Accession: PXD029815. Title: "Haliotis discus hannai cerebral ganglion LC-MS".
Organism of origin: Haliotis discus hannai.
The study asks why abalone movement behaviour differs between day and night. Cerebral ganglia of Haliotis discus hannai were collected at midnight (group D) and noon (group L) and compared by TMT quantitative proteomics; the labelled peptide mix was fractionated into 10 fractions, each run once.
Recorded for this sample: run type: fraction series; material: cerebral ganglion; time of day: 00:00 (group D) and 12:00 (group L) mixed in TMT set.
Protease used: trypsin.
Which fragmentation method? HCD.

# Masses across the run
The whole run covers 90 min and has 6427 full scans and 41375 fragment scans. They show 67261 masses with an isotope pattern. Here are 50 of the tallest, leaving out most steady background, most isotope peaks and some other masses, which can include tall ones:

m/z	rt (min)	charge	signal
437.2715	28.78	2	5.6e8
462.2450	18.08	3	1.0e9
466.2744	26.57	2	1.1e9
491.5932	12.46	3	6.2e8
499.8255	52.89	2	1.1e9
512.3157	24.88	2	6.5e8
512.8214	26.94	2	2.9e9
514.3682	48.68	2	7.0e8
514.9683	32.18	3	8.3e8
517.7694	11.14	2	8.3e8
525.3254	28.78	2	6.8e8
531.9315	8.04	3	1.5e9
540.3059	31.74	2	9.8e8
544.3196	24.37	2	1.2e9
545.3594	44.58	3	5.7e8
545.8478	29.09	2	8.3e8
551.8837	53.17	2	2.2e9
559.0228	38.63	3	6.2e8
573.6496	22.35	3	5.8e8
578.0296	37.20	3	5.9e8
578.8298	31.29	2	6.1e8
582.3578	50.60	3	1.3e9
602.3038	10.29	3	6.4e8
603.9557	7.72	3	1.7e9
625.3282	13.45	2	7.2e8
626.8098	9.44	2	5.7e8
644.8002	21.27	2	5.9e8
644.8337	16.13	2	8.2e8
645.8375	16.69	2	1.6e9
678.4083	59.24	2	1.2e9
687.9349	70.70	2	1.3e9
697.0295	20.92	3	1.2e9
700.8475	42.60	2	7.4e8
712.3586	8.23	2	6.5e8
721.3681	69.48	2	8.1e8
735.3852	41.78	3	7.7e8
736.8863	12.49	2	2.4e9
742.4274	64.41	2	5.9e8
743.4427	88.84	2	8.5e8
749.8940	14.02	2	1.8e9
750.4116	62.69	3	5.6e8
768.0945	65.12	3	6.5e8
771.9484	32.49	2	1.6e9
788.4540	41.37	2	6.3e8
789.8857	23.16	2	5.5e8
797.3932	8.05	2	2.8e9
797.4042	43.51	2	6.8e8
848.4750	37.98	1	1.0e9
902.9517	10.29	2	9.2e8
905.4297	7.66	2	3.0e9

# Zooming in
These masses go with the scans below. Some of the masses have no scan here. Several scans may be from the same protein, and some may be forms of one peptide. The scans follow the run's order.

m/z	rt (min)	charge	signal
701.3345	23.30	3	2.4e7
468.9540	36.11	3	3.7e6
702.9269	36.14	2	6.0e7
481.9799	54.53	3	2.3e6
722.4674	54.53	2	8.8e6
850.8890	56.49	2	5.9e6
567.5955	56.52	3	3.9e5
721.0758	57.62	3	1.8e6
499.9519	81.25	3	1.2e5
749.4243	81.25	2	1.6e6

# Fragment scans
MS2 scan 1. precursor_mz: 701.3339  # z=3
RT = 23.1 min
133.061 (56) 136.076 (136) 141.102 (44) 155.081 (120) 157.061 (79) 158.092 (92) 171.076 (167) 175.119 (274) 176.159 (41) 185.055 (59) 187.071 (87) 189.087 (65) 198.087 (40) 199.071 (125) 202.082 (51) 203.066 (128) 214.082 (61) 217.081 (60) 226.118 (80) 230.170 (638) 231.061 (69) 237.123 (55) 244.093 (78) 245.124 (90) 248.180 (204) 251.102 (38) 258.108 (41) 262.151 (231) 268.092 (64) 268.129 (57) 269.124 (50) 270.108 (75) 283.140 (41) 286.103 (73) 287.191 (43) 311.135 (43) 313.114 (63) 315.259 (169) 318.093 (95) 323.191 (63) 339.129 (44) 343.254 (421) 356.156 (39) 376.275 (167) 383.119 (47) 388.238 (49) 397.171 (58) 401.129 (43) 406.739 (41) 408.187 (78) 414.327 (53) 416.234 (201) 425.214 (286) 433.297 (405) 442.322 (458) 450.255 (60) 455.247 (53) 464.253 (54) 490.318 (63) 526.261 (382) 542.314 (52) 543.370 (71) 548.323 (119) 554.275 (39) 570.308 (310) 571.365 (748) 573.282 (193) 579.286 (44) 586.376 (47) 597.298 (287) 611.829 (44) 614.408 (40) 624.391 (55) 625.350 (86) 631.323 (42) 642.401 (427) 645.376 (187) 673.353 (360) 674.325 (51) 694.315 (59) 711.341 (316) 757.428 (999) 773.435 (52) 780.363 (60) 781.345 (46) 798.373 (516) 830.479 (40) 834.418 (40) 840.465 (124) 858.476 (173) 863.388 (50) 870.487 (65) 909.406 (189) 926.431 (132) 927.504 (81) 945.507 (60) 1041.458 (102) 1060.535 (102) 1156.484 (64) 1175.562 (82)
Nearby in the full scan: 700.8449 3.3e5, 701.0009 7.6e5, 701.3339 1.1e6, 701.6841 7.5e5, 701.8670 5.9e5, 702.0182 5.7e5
Identified fragments:
ion	m/z
y1 +R	175.119
y2 +S	262.151
y3 +Y	425.214
y4 +T	526.261
y5 +A	597.298
y6 +N	711.341
y7 +S	798.373
y8 +Q	926.431
y9 +D	1041.458
y10 +D	1156.484
b1 +[+229.1629]-I	343.254
b2 +V	442.322
b3 +E	571.365
b4 +A	642.401
b5 +D	757.428
b6 +T	858.476
b7 +S	945.507
b8 +D	1060.535
b9 +D	1175.562
y1-NH3	158.092
y2-NH3	245.124
y3-NH3	408.187
y5-H2O	579.286
y6-NH3	694.315
y7-H2O	780.363
y7-NH3	781.345
y8-NH3	909.406
b4-H2O	624.391
b6-H2O	840.465
b7-H2O	927.504
a1	315.259
a2	414.327
a3	543.370
a4	614.408
a6	830.479
int TS-H2O	171.076
int SD-H2O	185.055
int AD	187.071
int TS	189.087
int DT-H2O	199.071
int SN	202.082
int SD	203.066
int DT	217.081
int DD	231.061
int DQ	244.093
int YS	251.102
int SDD	318.093
immonium Y	136.076
intact tag	230.170
Best hit: [+229.1629]-IVEADTSDDQSNATYSR picked at isotope +1 (confidence 99%)

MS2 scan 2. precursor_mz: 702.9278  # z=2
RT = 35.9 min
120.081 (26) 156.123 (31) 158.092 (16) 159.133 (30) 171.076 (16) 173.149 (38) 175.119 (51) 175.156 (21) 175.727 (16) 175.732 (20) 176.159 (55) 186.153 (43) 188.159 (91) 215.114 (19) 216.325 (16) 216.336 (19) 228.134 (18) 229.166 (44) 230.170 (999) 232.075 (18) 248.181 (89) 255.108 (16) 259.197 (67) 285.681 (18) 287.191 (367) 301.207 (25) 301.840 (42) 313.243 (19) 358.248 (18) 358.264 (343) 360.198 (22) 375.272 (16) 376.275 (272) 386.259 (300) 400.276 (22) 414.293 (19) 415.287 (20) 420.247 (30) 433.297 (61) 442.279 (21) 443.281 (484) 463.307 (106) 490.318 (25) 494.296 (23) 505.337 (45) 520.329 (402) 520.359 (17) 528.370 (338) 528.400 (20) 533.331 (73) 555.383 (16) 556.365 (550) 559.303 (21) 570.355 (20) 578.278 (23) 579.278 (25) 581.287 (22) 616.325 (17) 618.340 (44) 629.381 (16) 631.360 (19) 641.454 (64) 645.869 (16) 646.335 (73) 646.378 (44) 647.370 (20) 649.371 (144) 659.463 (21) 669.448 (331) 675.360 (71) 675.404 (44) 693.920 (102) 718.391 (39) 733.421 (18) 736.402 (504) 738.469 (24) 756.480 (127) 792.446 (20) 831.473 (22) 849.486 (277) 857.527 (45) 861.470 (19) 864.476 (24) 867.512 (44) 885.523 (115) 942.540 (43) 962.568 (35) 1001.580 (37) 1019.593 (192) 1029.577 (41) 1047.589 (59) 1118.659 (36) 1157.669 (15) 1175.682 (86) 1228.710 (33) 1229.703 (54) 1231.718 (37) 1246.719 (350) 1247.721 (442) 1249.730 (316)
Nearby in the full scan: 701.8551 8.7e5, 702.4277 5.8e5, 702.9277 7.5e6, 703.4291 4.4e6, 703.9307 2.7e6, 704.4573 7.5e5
Identified fragments:
ion	m/z
y1 +K[+229.1629]	376.275
y2 +S	463.307
y3 +G	520.329
y4 +E	649.371
y5 +S	736.402
y6 +I	849.486
y7 +I	962.568
y8 +G	1019.593
y9 +V	1118.659
b1 +[+229.1629]-G	287.191
b2 +V	386.259
b3 +G	443.281
b4 +I	556.365
b5 +I	669.448
b6 +S	756.480
b7 +E	885.523
b8 +G	942.540
b9 +S	1029.577
y4-H2O	631.360
y5-H2O	718.391
y6-H2O	831.473
y8-H2O	1001.580
b6-H2O	738.469
b7-H2O	867.512
a1	259.197
a2	358.264
a3	415.287
a4	528.370
a5	641.454
a7	857.527
precursor-H2O++	693.920
intact tag	230.170
Best hit: [+229.1629]-GVGIISEGSK[+229.1629] (confidence 99%)

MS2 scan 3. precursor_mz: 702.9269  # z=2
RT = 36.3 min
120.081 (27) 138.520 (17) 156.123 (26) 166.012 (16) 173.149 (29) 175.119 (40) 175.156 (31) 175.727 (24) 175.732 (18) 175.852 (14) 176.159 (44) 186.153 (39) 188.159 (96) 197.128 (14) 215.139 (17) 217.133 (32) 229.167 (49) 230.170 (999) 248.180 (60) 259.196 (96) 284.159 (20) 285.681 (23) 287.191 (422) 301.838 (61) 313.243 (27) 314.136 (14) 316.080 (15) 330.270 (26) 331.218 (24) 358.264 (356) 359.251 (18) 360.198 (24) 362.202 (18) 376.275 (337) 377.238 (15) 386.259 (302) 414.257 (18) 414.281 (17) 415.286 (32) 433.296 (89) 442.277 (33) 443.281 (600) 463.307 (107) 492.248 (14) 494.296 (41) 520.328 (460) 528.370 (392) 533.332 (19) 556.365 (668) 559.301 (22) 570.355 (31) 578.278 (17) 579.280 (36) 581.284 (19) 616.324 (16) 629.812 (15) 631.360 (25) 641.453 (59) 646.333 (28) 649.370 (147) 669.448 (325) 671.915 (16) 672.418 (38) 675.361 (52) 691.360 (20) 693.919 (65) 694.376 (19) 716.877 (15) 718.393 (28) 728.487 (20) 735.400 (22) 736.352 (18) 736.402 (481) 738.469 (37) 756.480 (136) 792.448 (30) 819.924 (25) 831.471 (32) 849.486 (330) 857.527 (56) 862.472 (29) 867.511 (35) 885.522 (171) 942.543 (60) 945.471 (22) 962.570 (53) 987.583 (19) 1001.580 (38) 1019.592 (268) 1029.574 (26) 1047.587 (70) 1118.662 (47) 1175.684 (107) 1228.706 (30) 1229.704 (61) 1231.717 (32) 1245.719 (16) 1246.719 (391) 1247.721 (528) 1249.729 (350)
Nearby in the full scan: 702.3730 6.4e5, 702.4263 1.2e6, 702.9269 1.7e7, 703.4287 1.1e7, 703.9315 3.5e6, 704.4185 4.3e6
The same precursor as scan 2 and at about the same time. Recurring here: that scan's y2, y3, y4, y5, y6, y7, y8 and y9.
Identified fragments:
ion	m/z
y1 +K[+229.1629]	376.275
y2 +S	463.307
y3 +G	520.328
y4 +E	649.370
y5 +S	736.402
y6 +I	849.486
y7 +I	962.570
y8 +G	1019.592
y9 +V	1118.662
b1 +[+229.1629]-G	287.191
b2 +V	386.259
b3 +G	443.281
b4 +I	556.365
b5 +I	669.448
b6 +S	756.480
b7 +E	885.522
b8 +G	942.543
b9 +S	1029.574
y1-NH3	359.251
y4-H2O	631.360
y5-H2O	718.393
y6-H2O	831.471
y8-H2O	1001.580
b6-H2O	738.469
b7-H2O	867.511
a1	259.196
a2	358.264
a3	415.286
a4	528.370
a5	641.453
a6	728.487
a7	857.527
precursor-H2O++	693.919
intact tag	230.170
Best hit: [+229.1629]-GVGIISEGSK[+229.1629] (confidence 99%)

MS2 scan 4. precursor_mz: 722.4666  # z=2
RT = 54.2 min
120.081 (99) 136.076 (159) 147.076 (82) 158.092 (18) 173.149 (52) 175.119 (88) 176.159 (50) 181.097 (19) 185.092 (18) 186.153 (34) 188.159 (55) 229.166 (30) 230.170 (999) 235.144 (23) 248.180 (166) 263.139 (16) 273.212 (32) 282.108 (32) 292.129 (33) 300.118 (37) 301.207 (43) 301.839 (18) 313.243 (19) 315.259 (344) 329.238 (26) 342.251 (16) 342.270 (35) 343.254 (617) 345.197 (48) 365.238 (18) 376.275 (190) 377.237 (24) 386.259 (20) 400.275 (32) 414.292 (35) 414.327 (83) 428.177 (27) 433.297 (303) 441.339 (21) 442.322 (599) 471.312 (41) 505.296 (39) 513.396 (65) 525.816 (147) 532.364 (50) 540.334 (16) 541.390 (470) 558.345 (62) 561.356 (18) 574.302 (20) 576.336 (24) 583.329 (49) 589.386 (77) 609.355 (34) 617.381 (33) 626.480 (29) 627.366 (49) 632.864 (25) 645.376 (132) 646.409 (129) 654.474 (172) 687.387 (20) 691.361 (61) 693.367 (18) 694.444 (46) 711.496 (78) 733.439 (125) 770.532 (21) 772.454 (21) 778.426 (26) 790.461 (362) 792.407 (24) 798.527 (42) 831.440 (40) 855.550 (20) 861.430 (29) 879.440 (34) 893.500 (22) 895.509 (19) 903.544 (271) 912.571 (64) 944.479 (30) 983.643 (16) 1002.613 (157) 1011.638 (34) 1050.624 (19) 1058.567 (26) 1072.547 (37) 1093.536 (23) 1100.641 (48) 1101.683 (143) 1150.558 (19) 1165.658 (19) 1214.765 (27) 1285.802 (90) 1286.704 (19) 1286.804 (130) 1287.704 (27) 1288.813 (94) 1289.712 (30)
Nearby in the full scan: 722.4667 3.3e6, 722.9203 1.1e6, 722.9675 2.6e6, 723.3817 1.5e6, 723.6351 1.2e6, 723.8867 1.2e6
Identified fragments:
ion	m/z
y1 +K[+229.1629]	376.275
y2 +G	433.297
y3 +V	532.364
y4 +G	589.386
y5 +G	646.409
y6 +S	733.439
y7 +G	790.461
y8 +L	903.544
y9 +V	1002.613
y10 +V	1101.683
b1 +[+229.1629]-I	343.254
b2 +V	442.322
b3 +V	541.390
b4 +L	654.474
b5 +G	711.496
b6 +S	798.527
b7 +G	855.550
b8 +G	912.571
b9 +V	1011.638
y7-H2O	772.454
a1	315.259
a2	414.327
a3	513.396
a4	626.480
a6	770.532
a9	983.643
intact tag	230.170
Best hit: [+229.1629]-IVVLGSGGVGK[+229.1629] (confidence 99%)

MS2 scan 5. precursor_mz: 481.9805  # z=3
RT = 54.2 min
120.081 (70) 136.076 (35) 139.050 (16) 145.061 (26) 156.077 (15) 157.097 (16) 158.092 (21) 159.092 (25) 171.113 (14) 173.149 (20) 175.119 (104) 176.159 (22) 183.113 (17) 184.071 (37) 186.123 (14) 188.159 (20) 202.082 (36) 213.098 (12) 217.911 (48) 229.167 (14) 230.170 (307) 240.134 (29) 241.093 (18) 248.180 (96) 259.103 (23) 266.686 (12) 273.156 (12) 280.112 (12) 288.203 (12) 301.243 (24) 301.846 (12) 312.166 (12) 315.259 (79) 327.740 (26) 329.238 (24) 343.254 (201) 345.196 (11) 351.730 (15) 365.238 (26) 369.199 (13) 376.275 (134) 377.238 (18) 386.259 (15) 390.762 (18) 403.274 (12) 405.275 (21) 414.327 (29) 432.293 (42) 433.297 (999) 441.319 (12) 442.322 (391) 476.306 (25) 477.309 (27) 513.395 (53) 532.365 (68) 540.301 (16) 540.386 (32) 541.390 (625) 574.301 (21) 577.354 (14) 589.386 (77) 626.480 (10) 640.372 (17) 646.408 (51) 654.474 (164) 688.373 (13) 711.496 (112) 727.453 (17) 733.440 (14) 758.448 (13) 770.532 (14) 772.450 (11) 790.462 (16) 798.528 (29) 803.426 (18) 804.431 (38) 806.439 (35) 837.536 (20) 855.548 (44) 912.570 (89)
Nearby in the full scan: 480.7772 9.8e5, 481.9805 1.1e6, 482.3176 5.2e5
The same neutral mass as scan 4, in a different charge state and at about the same time. Shared peaks include that scan's b8, y1, y2, y3, y4, y5, y6 and y7.
Identified fragments:
ion	m/z
y1 +K[+229.1629]	376.275
y2 +G	433.297
y3 +V	532.365
y3++	266.686
y4 +G	589.386
y5 +G	646.408
y6 +S	733.440
y7 +G	790.462
b1 +[+229.1629]-I	343.254
b2 +V	442.322
b3 +V	541.390
b4 +L	654.474
b5 +G	711.496
b6 +S	798.528
b7 +G	855.548
b8 +G	912.570
y7-H2O	772.450
b7-H2O	837.536
a1	315.259
a2	414.327
a3	513.395
a4	626.480
a6	770.532
precursor-NH3+++	476.306
int GS	145.061
int GV	157.097
int LG	171.113
int GSG-H2O	184.071
int GSG	202.082
int GSGG	259.103
intact tag	230.170
Best hit: [+229.1629]-IVVLGSGGVGK[+229.1629] (confidence 99%)

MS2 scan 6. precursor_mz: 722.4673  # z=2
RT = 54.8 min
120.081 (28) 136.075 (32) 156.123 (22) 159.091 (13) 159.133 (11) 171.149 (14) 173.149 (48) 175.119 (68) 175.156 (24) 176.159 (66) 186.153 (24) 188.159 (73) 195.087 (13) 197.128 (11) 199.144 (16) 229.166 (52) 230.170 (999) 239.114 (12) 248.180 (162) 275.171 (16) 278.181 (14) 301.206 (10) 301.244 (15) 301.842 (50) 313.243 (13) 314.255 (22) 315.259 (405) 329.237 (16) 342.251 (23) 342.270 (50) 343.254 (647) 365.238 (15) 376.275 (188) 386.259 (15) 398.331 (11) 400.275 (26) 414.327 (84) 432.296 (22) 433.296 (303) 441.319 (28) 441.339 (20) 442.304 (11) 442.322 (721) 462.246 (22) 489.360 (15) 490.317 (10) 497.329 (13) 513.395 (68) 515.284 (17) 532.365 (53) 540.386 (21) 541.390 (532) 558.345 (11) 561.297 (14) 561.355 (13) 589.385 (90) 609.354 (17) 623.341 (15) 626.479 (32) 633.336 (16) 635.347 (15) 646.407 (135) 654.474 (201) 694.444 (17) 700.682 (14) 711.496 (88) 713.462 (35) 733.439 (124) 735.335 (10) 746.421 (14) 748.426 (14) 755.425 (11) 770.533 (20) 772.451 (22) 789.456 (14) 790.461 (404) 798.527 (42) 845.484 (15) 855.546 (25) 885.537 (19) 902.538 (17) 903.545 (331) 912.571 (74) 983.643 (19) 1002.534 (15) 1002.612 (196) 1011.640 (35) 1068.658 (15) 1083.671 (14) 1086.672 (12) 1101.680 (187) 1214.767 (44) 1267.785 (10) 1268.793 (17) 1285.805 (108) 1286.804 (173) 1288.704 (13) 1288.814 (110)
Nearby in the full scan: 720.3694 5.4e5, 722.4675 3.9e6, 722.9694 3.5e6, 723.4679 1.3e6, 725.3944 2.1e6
Same neutral mass as scan 5, in a different charge state. Recurring here: that scan's b8, y1, y2, y3, y4, y5, y6 and y7.
Identified fragments:
ion	m/z
y1 +K[+229.1629]	376.275
y2 +G	433.296
y3 +V	532.365
y4 +G	589.385
y5 +G	646.407
y6 +S	733.439
y7 +G	790.461
y8 +L	903.545
y9 +V	1002.612
y10 +V	1101.680
b1 +[+229.1629]-I	343.254
b2 +V	442.322
b3 +V	541.390
b4 +L	654.474
b5 +G	711.496
b6 +S	798.527
b7 +G	855.546
b8 +G	912.571
b9 +V	1011.640
b10 +G	1068.658
y7-H2O	772.451
y8-H2O	885.537
y10-H2O	1083.671
a1	315.259
a2	414.327
a3	513.395
a4	626.479
a6	770.533
a9	983.643
precursor-H2O++	713.462
int VV-CO	171.149
int VV	199.144
intact tag	230.170
Best hit: [+229.1629]-IVVLGSGGVGK[+229.1629] (confidence 99%)

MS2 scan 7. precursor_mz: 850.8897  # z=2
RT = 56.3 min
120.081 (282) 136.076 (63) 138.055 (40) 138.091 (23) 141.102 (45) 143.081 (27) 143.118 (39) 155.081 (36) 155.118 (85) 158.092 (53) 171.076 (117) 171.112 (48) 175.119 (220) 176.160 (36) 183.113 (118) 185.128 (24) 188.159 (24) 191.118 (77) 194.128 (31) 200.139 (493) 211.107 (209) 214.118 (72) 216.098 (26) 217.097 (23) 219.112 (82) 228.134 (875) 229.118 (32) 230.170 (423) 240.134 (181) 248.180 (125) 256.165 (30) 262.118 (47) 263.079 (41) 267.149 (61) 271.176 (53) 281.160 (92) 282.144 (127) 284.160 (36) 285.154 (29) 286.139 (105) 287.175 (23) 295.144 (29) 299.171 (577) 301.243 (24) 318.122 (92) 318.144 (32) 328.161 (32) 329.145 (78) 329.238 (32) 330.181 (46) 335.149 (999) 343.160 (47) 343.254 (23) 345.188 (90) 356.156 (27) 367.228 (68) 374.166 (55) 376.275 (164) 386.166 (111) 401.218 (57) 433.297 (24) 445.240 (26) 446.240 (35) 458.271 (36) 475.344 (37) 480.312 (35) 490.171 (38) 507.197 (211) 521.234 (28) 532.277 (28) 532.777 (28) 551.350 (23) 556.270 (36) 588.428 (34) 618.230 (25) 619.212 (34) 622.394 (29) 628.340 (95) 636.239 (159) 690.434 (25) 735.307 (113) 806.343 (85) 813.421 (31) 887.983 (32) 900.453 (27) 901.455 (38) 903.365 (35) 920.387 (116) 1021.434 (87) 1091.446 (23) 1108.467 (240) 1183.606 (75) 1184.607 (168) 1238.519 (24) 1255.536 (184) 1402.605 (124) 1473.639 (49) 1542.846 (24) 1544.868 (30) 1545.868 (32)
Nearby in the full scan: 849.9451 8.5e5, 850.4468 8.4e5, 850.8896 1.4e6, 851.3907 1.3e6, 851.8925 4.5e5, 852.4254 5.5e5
Identified fragments:
ion	m/z
y1 +R	175.119
y2 +C[+57.0215]	335.149
y4 +GD	507.197
y5 +E	636.239
y6 +V	735.307
y7 +A	806.343
y8 +N	920.387
y9 +T	1021.434
y10 +S	1108.467
y11 +F	1255.536
y12 +F	1402.605
y13 +A	1473.639
b2 +NL	228.134
b3 +A	299.171
b4 +F	446.240
y1-NH3	158.092
y2-NH3	318.122
y4-NH3	490.171
y5-H2O	618.230
y5-NH3	619.212
y8-NH3	903.365
y10-NH3	1091.446
y11-NH3	1238.519
b2-NH3	211.107
b3-H2O	281.160
b3-NH3	282.144
a2	200.139
a3	271.176
int AV-CO	143.118
int AV	171.112
int LA	185.128
int AF-CO	191.118
int TN	216.098
int AF	219.112
int VE	229.118
int FF-CO	267.149
int NAV	285.154
int VEG	286.139
int FF	295.144
int STNA	374.166
immonium F	120.081
Best hit: NLAFFSTNAVEGDC[+57.0215]R (confidence 99%)

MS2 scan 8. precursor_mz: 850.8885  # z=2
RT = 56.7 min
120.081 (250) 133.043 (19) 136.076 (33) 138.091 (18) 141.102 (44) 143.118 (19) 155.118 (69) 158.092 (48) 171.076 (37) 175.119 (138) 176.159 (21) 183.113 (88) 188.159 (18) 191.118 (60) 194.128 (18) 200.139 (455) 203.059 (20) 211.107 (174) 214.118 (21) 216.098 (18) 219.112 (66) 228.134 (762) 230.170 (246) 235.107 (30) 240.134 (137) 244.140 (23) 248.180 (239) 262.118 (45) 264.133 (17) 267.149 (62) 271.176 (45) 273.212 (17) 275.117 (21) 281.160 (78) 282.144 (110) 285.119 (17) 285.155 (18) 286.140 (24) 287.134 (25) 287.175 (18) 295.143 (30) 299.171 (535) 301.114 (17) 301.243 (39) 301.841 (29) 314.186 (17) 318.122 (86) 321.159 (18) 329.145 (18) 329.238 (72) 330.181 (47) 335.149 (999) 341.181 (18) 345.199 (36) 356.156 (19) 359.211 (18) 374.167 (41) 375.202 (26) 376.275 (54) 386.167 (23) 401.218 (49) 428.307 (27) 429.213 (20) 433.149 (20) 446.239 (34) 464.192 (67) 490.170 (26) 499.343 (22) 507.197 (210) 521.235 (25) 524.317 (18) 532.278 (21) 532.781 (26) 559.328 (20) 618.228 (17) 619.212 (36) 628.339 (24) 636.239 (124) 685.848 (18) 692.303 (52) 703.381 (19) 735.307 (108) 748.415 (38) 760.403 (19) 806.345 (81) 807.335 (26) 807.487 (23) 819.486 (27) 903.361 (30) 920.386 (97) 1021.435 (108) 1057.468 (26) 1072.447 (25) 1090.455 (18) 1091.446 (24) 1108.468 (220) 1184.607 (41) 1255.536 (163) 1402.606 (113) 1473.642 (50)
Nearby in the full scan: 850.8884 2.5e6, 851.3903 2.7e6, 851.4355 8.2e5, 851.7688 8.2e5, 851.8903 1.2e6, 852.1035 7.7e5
Same precursor as scan 7 and at about the same time. The peaks in common include scan 7's y6, y7, y8, y9, y10, y11, y12 and y13.
Identified fragments:
ion	m/z
y1 +R	175.119
y2 +C[+57.0215]	335.149
y4 +GD	507.197
y5 +E	636.239
y6 +V	735.307
y7 +A	806.345
y8 +N	920.386
y9 +T	1021.435
y10 +S	1108.468
y11 +F	1255.536
y12 +F	1402.606
y13 +A	1473.642
b2 +NL	228.134
b3 +A	299.171
b4 +F	446.239
y1-NH3	158.092
y2-NH3	318.122
y3-NH3	433.149
y4-NH3	490.170
y5-H2O	618.228
y5-NH3	619.212
y8-NH3	903.361
y10-H2O	1090.455
y10-NH3	1091.446
b2-NH3	211.107
b3-H2O	281.160
b3-NH3	282.144
b4-NH3	429.213
a2	200.139
a3	271.176
int AF-CO	191.118
int TN	216.098
int AF	219.112
int FS	235.107
int FF-CO	267.149
int NAV	285.155
int VEG	286.140
int TNA	287.134
int FF	295.143
int STNA	374.167
immonium F	120.081
immonium C(cam)	133.043
Best hit: NLAFFSTNAVEGDC[+57.0215]R (confidence 99%)

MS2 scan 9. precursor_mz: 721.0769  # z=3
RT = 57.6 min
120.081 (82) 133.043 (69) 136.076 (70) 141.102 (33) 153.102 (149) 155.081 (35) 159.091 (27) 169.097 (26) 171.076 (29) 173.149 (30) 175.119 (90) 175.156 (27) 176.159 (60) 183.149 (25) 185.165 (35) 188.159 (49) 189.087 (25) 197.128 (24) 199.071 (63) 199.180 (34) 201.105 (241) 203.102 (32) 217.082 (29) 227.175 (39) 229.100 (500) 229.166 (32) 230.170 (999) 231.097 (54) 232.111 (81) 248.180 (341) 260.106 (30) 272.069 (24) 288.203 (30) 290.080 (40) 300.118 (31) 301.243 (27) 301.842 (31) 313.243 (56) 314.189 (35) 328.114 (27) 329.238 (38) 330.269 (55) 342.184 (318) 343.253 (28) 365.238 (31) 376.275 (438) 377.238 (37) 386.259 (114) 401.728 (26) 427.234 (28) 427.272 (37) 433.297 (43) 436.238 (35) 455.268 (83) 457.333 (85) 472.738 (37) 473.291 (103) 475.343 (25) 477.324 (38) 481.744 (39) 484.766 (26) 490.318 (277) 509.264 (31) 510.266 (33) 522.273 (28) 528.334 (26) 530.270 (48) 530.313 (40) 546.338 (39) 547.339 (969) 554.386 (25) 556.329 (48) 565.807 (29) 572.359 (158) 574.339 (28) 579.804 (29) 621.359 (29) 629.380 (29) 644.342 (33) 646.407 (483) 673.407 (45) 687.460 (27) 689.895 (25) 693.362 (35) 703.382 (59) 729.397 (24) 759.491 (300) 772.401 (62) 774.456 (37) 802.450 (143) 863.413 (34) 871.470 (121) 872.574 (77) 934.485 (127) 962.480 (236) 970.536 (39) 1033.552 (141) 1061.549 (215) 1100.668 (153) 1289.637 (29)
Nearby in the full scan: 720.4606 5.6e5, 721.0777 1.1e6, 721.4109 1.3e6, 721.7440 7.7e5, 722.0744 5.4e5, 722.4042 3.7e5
Identified fragments:
ion	m/z
y1 +K[+229.1629]	376.275
y2 +N	490.318
y3 +G	547.339
y4 +V	646.407
y5 +L	759.491
y6 +I	872.574
y8 +PM	1100.668
b2 +VK[+229.1629]	457.333
b3 +D	572.359
b4 +T	673.407
b5 +E	802.450
b5++	401.728
b6 +C[+57.0215]	962.480
b6++	481.744
b7 +V	1061.549
b8++ +P	579.804
b9 +M	1289.637
y2-NH3	473.291
y3-NH3	530.313
y4-NH3	629.380
b6-H2O++	472.738
b7-H2O++	522.273
a5	774.456
a6	934.485
a7	1033.552
int DT-CO	189.087
int VP	197.128
int DT-H2O	199.071
int IL-CO	199.180
int PM-CO	201.105
int TE-CO	203.102
int DT	217.082
int IL	227.175
int PM	229.100
int TE	231.097
int C[+57.0215]V-CO	232.111
int C[+57.0215]V	260.106
int EC[+57.0215]-H2O	272.069
int EC[+57.0215]	290.080
int PMI	342.184
int PMIL	455.268
int K[+229.1629]DT-H2O	556.329
int K[+229.1629]DT	574.339
int K[+229.1629]DTE	703.382
immonium C(cam)	133.043
intact tag	230.170
Best hit: VK[+229.1629]DTEC[+57.0215]VPMILVGNK[+229.1629] (confidence 99%)

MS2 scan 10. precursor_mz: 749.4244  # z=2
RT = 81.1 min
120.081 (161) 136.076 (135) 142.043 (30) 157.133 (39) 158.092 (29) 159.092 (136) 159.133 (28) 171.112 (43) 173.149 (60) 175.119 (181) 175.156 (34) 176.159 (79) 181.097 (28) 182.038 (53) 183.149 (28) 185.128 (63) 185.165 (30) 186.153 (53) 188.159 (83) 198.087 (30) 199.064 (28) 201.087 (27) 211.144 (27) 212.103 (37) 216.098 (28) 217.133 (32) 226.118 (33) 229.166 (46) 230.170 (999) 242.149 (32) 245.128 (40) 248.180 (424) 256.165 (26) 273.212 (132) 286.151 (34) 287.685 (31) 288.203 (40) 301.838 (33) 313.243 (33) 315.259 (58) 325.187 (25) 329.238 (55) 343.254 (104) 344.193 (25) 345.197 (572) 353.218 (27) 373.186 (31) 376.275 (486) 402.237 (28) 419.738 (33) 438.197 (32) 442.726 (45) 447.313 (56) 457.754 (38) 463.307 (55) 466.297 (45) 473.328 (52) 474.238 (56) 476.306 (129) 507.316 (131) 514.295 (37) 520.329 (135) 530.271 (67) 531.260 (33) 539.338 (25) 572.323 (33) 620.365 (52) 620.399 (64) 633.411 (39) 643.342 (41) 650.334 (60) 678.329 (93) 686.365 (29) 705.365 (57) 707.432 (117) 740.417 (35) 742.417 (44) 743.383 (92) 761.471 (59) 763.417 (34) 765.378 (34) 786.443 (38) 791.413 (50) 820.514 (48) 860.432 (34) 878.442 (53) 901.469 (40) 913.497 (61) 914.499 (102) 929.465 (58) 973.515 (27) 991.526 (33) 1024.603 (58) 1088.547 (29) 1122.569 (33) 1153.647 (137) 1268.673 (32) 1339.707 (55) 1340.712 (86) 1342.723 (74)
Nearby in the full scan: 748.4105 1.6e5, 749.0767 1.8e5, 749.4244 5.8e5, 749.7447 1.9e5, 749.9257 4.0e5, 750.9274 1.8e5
Identified fragments:
ion	m/z
y1 +K[+229.1629]	376.275
y2 +M	507.316
y3 +L	620.399
y8	1153.647
b1 +[+229.1629]-D	345.197
b6	878.442
b7 +L	991.526
b8 +M	1122.569
b6-H2O	860.432
b7-H2O	973.515
precursor-H2O++	740.417
immonium F	120.081
intact tag	230.170
Best hit: [+229.1629]-DVDTAFLMK[+229.1629] (confidence 90%)

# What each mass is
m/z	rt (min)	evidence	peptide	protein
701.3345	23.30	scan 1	[+229.1629]-IVEADTSDDQSNATYSR picked at isotope +1	Sodium/potassium-transporting ATPase subunit alpha (A0A386IQA3)
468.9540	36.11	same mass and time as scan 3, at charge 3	[+229.1629]-GVGIISEGSK[+229.1629]	Sodium/potassium-transporting ATPase subunit alpha (A0A386IQA3)
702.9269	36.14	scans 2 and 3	[+229.1629]-GVGIISEGSK[+229.1629]	Sodium/potassium-transporting ATPase subunit alpha (A0A386IQA3)
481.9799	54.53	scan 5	[+229.1629]-IVVLGSGGVGK[+229.1629]	RAP1
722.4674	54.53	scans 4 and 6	[+229.1629]-IVVLGSGGVGK[+229.1629]	RAP1
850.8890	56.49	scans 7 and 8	NLAFFSTNAVEGDC[+57.0215]R	Sodium/potassium-transporting ATPase subunit alpha (A0A386IQA3)
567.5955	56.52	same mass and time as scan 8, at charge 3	NLAFFSTNAVEGDC[+57.0215]R	Sodium/potassium-transporting ATPase subunit alpha (A0A386IQA3)
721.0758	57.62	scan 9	VK[+229.1629]DTEC[+57.0215]VPMILVGNK[+229.1629]	RAP1
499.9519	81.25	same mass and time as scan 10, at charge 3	[+229.1629]-DVDTAFLMK[+229.1629]	-
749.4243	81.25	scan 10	[+229.1629]-DVDTAFLMK[+229.1629]	-

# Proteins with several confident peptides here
- Scans 1, 2, 3, 7 and 8: 3 peptides of Sodium/potassium-transporting ATPase subunit alpha (A0A386IQA3, Haliotis discus). These scans cover residues 250-264, 406-422 and 639-648 of its 1032 residues.
- Scans 4, 5, 6 and 9: 2 peptides of small monomeric GTPase (RAP1, A0AA49KFH7, Haliotis discus). These scans cover residues 6-16 and 103-117 of its 184 residues.